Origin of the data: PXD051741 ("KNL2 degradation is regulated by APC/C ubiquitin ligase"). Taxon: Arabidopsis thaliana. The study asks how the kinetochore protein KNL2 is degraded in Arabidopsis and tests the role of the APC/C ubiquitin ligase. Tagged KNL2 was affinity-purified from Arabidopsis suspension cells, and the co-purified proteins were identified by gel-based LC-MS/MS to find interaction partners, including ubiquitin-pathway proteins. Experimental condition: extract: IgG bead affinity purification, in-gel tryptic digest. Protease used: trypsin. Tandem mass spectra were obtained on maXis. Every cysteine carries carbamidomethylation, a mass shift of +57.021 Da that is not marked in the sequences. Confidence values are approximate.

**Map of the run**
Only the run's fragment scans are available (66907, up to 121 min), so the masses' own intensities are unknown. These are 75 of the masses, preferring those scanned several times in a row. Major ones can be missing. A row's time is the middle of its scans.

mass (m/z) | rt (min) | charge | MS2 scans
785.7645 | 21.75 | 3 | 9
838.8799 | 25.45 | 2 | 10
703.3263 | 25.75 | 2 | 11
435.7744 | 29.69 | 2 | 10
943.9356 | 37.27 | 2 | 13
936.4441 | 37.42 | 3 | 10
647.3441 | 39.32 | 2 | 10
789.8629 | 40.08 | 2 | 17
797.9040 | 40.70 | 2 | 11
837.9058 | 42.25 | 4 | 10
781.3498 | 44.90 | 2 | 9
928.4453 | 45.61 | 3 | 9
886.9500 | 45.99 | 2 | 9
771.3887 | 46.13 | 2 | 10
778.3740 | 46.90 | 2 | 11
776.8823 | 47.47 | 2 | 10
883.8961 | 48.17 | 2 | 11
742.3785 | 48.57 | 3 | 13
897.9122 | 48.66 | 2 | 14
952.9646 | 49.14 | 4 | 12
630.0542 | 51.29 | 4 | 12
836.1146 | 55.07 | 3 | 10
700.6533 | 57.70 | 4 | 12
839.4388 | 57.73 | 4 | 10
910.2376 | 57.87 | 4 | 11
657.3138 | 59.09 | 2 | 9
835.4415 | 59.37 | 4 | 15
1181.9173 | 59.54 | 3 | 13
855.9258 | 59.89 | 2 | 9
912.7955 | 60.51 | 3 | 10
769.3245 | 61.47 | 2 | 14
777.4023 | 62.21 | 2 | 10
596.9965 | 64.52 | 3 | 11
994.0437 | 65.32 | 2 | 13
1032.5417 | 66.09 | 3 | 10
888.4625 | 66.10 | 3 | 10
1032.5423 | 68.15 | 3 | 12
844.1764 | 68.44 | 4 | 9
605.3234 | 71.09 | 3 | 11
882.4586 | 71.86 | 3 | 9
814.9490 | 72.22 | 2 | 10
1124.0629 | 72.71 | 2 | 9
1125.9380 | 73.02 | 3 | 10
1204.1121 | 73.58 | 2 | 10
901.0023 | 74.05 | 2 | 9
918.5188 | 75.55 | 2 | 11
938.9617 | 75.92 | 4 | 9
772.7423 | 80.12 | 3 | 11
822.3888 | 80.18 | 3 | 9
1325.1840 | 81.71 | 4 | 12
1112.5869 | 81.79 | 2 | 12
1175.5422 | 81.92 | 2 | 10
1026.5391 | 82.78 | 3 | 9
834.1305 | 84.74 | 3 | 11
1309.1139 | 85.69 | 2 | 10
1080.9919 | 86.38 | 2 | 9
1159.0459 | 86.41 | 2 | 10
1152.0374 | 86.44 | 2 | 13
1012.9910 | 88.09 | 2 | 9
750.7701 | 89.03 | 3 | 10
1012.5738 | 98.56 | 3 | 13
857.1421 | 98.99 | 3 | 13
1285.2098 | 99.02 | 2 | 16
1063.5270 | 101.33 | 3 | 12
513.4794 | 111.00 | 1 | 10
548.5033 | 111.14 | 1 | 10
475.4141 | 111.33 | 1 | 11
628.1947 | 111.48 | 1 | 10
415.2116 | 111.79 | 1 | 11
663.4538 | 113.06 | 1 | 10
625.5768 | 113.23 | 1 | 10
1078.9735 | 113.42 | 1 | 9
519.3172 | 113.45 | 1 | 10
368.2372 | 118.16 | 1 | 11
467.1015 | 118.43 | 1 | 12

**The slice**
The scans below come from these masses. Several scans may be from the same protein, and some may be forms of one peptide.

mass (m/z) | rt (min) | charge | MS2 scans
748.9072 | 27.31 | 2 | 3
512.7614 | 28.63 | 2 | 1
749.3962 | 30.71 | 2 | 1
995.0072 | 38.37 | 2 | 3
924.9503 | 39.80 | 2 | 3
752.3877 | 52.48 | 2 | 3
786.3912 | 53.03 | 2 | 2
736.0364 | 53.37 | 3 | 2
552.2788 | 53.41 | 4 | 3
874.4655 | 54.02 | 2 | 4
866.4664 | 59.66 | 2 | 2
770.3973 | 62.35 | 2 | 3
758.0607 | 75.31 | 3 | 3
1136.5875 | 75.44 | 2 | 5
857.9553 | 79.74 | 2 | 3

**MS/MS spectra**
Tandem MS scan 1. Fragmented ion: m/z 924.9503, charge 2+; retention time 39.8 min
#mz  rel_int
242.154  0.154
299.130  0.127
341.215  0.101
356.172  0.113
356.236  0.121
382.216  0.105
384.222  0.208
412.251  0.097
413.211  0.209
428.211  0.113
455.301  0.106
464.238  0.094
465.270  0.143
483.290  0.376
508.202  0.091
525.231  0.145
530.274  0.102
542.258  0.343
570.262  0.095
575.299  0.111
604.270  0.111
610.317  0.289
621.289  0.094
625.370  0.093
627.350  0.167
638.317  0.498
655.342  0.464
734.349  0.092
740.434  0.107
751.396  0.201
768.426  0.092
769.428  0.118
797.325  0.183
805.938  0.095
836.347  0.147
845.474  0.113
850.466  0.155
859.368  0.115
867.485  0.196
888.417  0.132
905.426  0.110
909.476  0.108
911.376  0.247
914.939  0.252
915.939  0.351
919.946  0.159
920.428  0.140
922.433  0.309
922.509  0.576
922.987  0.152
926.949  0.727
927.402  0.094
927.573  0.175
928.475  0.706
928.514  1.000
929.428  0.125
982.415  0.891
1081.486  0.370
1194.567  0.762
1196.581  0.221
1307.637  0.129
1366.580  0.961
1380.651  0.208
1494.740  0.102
Peaks accounted for:
y8: 911.376
y9: 982.415
y10: 1081.486
y11: 1194.567
b4: 428.211
b5: 542.258
b6: 655.342
b7: 768.426
b8: 867.485
b5-17: 525.231
b6-17: 638.317
b7-17: 751.396
b8-17: 850.466
a6: 627.350
a7: 740.434
precursor-18^2: 915.939
int. NIL: 341.215
int. NANI: 413.211
Suggested sequence: IENANILVANTAM[+15.9949]DTDK (confidence 90%)

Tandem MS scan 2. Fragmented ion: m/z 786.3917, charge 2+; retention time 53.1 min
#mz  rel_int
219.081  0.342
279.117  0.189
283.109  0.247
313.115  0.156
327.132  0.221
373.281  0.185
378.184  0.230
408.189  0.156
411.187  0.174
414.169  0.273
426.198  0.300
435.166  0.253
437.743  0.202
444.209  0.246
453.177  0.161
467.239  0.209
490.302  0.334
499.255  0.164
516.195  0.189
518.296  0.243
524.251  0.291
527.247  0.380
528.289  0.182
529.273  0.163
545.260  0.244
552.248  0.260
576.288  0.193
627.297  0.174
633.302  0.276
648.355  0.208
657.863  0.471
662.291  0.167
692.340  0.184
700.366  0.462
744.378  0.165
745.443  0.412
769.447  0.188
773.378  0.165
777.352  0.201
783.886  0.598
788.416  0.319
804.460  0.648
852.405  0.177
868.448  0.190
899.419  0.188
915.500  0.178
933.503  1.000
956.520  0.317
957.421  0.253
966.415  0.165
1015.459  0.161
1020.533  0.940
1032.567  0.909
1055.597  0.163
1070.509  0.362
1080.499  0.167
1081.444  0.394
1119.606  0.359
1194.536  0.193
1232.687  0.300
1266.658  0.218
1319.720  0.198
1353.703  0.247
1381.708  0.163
Peaks accounted for:
y7: 745.443
y10: 1020.533
y11: 1119.606
y12: 1266.658
y13: 1353.703
b2: 219.081
b4: 453.177
b5: 552.248
y8-18^2: 437.743
b4-18: 435.166
b7-18: 662.291
b11-18: 1080.499
a5: 524.251
Suggested sequence: M[+15.9949]ASFVGAM[+15.9949]AISDLVK (confidence 90%)

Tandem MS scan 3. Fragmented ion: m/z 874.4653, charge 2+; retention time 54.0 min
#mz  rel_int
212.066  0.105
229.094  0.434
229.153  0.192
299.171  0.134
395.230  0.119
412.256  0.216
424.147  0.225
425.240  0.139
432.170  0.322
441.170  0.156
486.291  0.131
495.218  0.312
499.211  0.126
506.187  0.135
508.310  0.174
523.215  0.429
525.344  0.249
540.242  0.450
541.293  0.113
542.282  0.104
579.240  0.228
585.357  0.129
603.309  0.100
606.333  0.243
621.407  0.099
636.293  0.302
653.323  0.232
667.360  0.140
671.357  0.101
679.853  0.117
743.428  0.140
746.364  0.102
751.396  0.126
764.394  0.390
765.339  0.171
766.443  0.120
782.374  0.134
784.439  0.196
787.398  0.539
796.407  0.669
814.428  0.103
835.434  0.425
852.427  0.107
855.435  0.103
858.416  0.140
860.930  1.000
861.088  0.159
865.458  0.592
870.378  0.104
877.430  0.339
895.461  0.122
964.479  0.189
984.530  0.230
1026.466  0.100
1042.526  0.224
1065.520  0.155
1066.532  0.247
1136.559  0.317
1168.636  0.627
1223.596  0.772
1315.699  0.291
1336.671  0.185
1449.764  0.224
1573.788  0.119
Peaks accounted for:
y6: 764.394
y7: 835.434
y8: 964.479
y9: 1065.520
y10: 1136.559
y11: 1223.596
y12: 1336.671
y13: 1449.764
b3: 299.171
b4: 412.256
b5: 525.344
b10: 984.530
b15: 1573.788
b4-17: 395.230
b5-17: 508.310
b8-18: 766.443
precursor-18^2: 865.458
Suggested sequence: QAVLLSATEASEM[+15.9949]ILR (confidence 99%)

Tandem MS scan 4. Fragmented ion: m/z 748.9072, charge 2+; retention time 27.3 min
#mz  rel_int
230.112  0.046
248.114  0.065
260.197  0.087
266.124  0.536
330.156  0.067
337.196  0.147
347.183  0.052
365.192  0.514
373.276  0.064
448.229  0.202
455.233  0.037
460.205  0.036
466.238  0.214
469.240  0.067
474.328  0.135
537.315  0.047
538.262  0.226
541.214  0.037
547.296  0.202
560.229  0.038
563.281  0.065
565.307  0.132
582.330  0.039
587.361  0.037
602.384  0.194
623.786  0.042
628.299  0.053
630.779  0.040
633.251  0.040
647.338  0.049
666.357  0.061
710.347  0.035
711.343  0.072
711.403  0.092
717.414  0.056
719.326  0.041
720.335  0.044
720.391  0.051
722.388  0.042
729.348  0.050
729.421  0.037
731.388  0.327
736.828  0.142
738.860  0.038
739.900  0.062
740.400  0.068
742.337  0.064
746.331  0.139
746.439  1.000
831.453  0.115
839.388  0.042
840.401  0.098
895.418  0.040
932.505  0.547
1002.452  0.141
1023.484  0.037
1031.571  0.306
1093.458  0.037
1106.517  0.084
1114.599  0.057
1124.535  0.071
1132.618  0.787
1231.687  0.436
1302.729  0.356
Peaks accounted for:
y2: 260.197
y3: 373.276
y4: 474.328
y6: 602.384
y7: 717.414
y8: 831.453
y9: 932.505
y10: 1031.571
y11: 1132.618
y12: 1231.687
y13: 1302.729
y14^2: 720.391
b3: 266.124
b4: 365.192
b5: 466.238
b6: 565.307
b7: 666.357
b9: 895.418
b11: 1023.484
b12: 1124.535
y11-18: 1114.599
b3-18: 248.114
b4-18: 347.183
b5-18: 448.229
b6-18: 547.296
b12-18: 1106.517
a4: 337.196
a6: 537.315
precursor-18^2: 739.900
precursor-17^2: 740.400
int. GAT: 230.112
Suggested sequence: GHAVTVTNDGATILK (confidence 99%)

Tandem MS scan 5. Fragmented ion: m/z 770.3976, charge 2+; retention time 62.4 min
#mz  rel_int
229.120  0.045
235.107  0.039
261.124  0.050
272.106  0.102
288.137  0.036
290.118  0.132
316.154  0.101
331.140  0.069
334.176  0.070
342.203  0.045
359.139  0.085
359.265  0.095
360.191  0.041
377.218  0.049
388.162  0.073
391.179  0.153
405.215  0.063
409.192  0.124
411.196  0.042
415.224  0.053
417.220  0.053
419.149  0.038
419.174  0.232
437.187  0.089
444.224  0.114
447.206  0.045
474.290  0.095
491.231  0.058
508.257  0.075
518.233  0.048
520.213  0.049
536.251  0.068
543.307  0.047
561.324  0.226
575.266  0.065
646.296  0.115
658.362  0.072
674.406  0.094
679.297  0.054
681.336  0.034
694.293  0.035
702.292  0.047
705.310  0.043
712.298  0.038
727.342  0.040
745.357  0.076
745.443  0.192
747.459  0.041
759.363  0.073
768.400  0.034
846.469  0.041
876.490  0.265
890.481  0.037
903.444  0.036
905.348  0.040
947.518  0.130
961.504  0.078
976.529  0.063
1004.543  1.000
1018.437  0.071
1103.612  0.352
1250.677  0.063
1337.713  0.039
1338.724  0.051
Peaks accounted for:
y3: 359.265
y4: 474.290
y5: 561.324
y6: 674.406
y7: 745.443
y8: 876.490
y9: 947.518
y10: 1004.543
y11: 1103.612
y12: 1250.677
y13: 1337.713
b3: 290.118
b4: 437.187
b5: 536.251
y5-18: 543.307
b3-18: 272.106
b4-18: 419.174
b6-18: 575.266
b7-18: 646.296
a4: 409.192
a5: 508.257
int. DL: 229.120
int. SF: 235.107
int. SFV: 334.176
int. ASFV: 405.215
y13 M+1: 1338.724
Suggested sequence: MASFVGAMAISDLVK (confidence 99%)

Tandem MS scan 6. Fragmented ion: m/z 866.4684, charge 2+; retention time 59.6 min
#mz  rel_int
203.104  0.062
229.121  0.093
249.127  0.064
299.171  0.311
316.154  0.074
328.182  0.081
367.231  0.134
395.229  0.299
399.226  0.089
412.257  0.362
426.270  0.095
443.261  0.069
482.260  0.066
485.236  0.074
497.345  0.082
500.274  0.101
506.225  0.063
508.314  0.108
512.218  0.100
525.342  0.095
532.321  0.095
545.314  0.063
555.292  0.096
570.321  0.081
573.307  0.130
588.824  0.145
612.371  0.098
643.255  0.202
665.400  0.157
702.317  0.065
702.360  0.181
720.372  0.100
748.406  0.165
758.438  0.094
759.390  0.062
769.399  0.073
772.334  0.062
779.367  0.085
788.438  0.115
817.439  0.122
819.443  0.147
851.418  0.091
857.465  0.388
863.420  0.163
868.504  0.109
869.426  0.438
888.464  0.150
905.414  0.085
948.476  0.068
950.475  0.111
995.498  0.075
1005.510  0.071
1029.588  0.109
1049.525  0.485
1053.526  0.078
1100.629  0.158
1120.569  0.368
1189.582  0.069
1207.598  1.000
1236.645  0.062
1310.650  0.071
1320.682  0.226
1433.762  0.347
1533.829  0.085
Compared with scan 3, this peptide measures about 15.99 Da lighter. The peaks in common include that scan's b3, b4 and b5. Shifted by that mass: scan 3's y6 to 748.406, y7 to 819.443, y8 to 948.476, y9 to 1049.525, y10 to 1120.569.
Peaks accounted for:
y4: 532.321
y6: 748.406
y7: 819.443
y8: 948.476
y9: 1049.525
y10: 1120.569
y11: 1207.598
y12: 1320.682
y13: 1433.762
b3: 299.171
b4: 412.257
b5: 525.342
b6: 612.371
y11-18: 1189.582
b4-17: 395.229
b5-17: 508.314
b7-18: 665.400
a5: 497.345
precursor-18^2: 857.465
Suggested sequence: QAVLLSATEASEMILR (confidence 99%)
Likely co-fragmented peptide: EMEQLAATVIEQQLK [z=2] - b6 702.317, y6 758.438, y9 1029.588, y10 1100.629

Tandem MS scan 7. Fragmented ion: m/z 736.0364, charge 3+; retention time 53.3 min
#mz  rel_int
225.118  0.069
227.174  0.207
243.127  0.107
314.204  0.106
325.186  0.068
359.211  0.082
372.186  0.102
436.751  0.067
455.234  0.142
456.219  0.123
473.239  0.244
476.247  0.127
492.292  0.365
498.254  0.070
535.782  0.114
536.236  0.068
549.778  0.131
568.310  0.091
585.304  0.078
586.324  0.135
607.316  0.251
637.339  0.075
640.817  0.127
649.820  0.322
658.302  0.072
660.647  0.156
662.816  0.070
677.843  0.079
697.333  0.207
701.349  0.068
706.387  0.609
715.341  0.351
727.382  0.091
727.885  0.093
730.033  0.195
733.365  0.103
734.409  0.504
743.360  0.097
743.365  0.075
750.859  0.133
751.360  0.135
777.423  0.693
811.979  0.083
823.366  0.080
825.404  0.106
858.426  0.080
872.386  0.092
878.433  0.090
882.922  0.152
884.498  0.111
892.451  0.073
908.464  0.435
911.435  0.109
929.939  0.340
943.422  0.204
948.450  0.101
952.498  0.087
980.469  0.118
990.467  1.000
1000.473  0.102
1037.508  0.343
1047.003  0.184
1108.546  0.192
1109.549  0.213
Peaks accounted for:
y4: 492.292
y5: 607.316
y6: 706.387
y7: 777.423
y8: 908.464
y9: 1037.508
y10: 1108.546
y14^2: 825.404
y15^2: 882.922
y17^2: 990.467
y17^3: 660.647
y18^2: 1047.003
b2: 227.174
b3: 314.204
b8^2: 476.247
b9^2: 549.778
b10^2: 585.304
b11^2: 649.820
b12^2: 715.341
b13^2: 750.859
b11-18^2: 640.817
precursor-18^3: 730.033
int. QDK: 372.186
b13^2 M+1: 751.360
y10 M+1: 1109.549
Suggested sequence: ILSQDKEHFAEMAVDAVFR (confidence 99%)

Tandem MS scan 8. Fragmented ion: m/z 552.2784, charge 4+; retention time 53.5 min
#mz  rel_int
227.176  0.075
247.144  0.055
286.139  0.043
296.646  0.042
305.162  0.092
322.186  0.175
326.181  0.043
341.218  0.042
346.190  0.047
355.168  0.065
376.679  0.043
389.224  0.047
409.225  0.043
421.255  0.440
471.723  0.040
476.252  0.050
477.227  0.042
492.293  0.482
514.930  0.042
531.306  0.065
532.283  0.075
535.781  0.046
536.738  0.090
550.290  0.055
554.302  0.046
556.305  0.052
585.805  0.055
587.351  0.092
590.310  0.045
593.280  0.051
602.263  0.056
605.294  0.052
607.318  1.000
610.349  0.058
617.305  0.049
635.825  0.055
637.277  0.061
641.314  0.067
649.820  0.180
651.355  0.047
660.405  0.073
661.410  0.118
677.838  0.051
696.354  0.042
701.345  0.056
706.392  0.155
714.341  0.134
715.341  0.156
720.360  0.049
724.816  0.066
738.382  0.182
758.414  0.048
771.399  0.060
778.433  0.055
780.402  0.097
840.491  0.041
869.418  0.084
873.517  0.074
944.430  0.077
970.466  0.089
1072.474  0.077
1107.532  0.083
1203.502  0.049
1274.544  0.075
Same neutral mass as scan 7, in a different charge state and at about the same time. Recurring here: that scan's b2, b8^2, b11^2, b12^2, y4, y5 and y6.
Peaks accounted for:
y2: 322.186
y3: 421.255
y4: 492.293
y5: 607.318
y6: 706.392
y7^2: 389.224
b2: 227.176
b8^2: 476.252
b11^2: 649.820
b12^2: 715.341
b12^3: 477.227
y2-17: 305.162
b11-17^2: 641.314
int. VF: 247.144
int. AVD: 286.139
Suggested sequence: ILSQDKEHFAEMAVDAVFR (confidence 99%)

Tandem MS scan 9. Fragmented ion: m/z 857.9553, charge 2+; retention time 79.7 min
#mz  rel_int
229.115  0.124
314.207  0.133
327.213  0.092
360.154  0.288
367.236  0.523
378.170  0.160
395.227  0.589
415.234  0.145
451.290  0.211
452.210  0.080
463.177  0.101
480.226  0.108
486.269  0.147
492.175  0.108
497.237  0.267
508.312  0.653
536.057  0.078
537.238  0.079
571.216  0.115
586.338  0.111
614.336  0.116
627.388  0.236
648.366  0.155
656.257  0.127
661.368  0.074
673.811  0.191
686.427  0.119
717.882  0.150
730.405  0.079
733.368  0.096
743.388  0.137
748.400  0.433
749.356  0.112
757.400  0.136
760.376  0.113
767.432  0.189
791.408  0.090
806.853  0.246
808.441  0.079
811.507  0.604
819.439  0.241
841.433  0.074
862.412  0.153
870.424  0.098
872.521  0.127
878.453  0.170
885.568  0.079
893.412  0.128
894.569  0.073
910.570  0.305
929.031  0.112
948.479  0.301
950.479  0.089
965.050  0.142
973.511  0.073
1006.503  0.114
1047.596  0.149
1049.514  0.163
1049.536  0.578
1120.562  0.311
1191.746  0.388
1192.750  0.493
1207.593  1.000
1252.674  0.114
Compared with scan 6, this peptide measures about 17.03 Da lighter. Recurring here: that scan's y6, y7, y8, y9, y10 and y11. Moved by the same mass: that scan's b4 to 395.227, b5 to 508.312.
Peaks accounted for:
y5: 661.368
y6: 748.400
y7: 819.439
y8: 948.479
y9: 1049.536
y10: 1120.562
y11: 1207.593
b4: 395.227
b5: 508.312
b8: 767.432
b7-18: 648.366
b9-18: 878.453
b10-17: 950.479
int. LLS: 314.207
Suggested sequence: [-17.0265]-QAVLLSATEASEMILR (confidence 99%)

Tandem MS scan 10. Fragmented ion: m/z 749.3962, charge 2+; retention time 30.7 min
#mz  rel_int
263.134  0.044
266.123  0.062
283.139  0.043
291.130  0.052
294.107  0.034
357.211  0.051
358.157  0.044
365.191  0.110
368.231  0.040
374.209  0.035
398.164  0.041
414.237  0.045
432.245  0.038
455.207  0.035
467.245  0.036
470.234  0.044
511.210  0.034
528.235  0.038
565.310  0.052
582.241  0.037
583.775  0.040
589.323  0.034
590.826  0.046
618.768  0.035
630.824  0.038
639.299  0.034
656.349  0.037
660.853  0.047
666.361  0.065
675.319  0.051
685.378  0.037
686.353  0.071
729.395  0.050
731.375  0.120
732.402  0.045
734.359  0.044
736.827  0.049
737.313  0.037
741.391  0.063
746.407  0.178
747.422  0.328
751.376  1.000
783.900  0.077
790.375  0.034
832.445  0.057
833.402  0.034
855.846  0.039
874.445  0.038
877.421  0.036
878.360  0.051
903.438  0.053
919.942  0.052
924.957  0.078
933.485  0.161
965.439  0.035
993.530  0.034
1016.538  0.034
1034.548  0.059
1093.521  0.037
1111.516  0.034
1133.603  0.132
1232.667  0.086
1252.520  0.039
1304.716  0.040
Peaks accounted for: -
Suggested sequence: not identified

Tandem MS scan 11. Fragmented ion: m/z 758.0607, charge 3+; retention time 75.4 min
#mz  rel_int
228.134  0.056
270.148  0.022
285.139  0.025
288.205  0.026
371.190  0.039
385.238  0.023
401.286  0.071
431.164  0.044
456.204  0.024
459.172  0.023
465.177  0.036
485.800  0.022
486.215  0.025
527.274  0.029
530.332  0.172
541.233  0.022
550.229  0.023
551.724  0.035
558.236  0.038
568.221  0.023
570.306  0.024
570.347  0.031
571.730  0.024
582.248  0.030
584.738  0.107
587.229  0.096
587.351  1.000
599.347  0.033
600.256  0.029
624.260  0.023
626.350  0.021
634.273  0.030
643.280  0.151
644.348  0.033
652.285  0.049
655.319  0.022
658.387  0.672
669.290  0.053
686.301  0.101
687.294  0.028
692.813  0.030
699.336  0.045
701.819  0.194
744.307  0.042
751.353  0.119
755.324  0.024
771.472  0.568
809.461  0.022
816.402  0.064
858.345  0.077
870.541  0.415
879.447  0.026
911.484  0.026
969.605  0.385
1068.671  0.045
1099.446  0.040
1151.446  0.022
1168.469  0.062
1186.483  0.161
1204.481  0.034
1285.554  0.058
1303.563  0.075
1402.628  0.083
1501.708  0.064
Peaks accounted for:
y2: 288.205
y3: 401.286
y4: 530.332
y5: 587.351
y6: 658.387
y7: 771.472
y8: 870.541
y9: 969.605
y10: 1068.671
b2: 228.134
b5: 587.229
b6: 686.301
b8: 858.345
b12: 1204.481
b13: 1303.563
b14: 1402.628
b15: 1501.708
b11-18: 1099.446
b12-18: 1186.483
b13-18: 1285.554
int. LAGE: 371.190
int. DDEV: 459.172
Suggested sequence: VQDDEVGDGTTSVVVLAGELLR (confidence 99%)

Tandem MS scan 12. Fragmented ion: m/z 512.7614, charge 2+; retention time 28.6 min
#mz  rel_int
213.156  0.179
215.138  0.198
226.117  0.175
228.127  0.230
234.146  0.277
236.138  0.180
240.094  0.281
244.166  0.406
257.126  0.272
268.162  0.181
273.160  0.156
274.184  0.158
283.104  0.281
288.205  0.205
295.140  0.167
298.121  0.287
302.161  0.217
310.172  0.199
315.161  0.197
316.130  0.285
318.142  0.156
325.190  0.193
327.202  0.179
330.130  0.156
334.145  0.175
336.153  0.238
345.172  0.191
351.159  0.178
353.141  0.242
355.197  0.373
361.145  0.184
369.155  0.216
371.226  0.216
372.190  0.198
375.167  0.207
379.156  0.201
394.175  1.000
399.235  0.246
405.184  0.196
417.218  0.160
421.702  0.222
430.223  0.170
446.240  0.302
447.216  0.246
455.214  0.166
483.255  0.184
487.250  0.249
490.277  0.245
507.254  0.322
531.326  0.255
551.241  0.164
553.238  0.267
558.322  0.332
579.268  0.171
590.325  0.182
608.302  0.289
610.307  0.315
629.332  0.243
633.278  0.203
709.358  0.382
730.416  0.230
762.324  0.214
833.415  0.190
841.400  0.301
Peaks accounted for:
y2: 234.146
y3: 394.175
y4: 507.254
y5: 608.302
y6: 709.358
b4: 417.218
y8-18^2: 447.216
Suggested sequence: IAMTTLCSK (confidence 99%)

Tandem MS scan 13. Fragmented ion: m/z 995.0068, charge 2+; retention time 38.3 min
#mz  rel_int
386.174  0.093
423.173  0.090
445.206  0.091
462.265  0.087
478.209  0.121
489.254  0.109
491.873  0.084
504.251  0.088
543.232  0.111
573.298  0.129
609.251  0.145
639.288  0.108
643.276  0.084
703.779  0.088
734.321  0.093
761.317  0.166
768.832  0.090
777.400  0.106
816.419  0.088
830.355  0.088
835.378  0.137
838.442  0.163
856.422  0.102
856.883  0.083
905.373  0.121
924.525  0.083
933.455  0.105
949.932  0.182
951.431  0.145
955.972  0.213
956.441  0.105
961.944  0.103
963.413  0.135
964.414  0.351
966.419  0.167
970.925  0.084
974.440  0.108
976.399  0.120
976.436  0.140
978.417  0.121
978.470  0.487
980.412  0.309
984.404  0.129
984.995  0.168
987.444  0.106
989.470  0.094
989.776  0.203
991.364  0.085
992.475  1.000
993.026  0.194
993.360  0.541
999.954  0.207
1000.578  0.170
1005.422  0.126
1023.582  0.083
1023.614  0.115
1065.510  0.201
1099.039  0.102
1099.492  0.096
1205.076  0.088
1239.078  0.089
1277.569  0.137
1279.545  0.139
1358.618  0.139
Peaks accounted for:
y4: 478.209
y5: 609.251
y9: 966.419
b8: 924.525
b9: 1023.582
Suggested sequence: RIENANILVANTAMDTDK (confidence 60%)

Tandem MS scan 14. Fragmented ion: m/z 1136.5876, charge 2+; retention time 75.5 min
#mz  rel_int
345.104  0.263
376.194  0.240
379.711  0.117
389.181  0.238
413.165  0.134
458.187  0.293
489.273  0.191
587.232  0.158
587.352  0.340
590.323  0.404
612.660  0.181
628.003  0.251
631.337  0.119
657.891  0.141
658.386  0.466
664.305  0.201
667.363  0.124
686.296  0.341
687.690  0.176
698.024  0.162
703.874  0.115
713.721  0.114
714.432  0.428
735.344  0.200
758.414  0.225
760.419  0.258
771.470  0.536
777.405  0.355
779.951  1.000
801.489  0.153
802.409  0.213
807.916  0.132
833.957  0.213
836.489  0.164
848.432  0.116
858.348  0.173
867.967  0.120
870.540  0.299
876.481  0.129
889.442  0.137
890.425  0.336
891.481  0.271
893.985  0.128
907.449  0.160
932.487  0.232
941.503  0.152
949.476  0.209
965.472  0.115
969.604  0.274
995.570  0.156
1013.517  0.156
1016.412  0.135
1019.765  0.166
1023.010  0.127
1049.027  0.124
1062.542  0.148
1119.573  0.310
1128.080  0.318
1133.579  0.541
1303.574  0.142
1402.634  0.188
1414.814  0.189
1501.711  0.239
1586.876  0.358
The same neutral mass as scan 11, in a different charge state and at about the same time. The peaks in common include scan 11's b13, b14, b15, y5, y6, y7, y8 and y9.
Peaks accounted for:
y5: 587.352
y6: 658.386
y7: 771.470
y8: 870.540
y9: 969.604
y14: 1414.814
y16: 1586.876
y20^2: 1023.010
b4: 458.187
b5: 587.232
b6: 686.296
b8: 858.348
b10: 1016.412
b13: 1303.574
b14: 1402.634
b15: 1501.711
precursor-17^2: 1128.080
Suggested sequence: VQDDEVGDGTTSVVVLAGELLR (confidence 99%)

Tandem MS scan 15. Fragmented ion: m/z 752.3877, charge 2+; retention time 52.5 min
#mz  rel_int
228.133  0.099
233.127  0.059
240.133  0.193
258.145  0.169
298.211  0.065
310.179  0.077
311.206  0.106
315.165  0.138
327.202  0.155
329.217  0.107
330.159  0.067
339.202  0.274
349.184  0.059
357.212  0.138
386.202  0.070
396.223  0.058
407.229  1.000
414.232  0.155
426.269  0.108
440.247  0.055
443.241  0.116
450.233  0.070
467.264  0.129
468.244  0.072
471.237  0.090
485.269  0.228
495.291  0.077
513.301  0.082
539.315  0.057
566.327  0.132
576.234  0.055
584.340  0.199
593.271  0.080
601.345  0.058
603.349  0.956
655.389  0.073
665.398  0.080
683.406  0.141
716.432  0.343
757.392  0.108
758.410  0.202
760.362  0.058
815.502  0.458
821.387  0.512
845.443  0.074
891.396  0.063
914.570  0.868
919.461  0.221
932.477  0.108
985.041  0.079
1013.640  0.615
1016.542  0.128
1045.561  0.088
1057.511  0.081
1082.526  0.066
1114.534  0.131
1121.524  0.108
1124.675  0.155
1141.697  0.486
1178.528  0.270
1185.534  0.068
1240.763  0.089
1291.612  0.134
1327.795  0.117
Peaks accounted for:
y7: 821.387
y11: 1178.528
y12: 1291.612
y7-64: 757.392
y10-64: 1057.511
y11-64: 1114.534
Suggested sequence: VLLGGGWPEM[+15.9949]VMAK (confidence 75%); VLLGGGWPEMVM[+15.9949]AK (confidence 15%)
Positional isomers that this scan does not fully resolve.

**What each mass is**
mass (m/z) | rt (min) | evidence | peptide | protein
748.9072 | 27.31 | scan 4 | GHAVTVTNDGATILK | CCT2
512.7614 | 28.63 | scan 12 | IAMTTLCSK | CCT2
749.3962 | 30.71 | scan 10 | not assigned | -
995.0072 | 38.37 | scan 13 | RIENANILVANTAMDTDK (uncertain) | CCT2, if the peptide is right
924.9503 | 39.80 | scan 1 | IENANILVANTAM[+15.9949]DTDK | CCT2
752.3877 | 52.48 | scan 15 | VLLGGGWPEM[+15.9949]VMAK (site uncertain) | CCT2
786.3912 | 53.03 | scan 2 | M[+15.9949]ASFVGAM[+15.9949]AISDLVK | CCT2
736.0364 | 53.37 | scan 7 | ILSQDKEHFAEMAVDAVFR | CCT2
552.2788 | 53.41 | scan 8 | ILSQDKEHFAEMAVDAVFR | CCT2
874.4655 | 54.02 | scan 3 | QAVLLSATEASEM[+15.9949]ILR | CCT2
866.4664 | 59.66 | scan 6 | QAVLLSATEASEMILR | CCT2
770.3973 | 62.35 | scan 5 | MASFVGAMAISDLVK | CCT2
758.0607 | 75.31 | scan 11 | VQDDEVGDGTTSVVVLAGELLR | CCT2
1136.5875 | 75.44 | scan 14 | VQDDEVGDGTTSVVVLAGELLR | CCT2
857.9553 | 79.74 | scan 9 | [-17.0265]-QAVLLSATEASEMILR | CCT2

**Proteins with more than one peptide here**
- Scans 1, 2, 3, 4, 5, 6, 7, 8, 9, 11, 12, 14 and 15: 8 peptides of T-complex protein 1 subunit beta (CCT2, Q940P8). These scans cover residues 21-35, 53-67, 85-106, 157-184, 227-243, 401-414 and 496-511 of its 527 residues. Scan 13 may belong here too.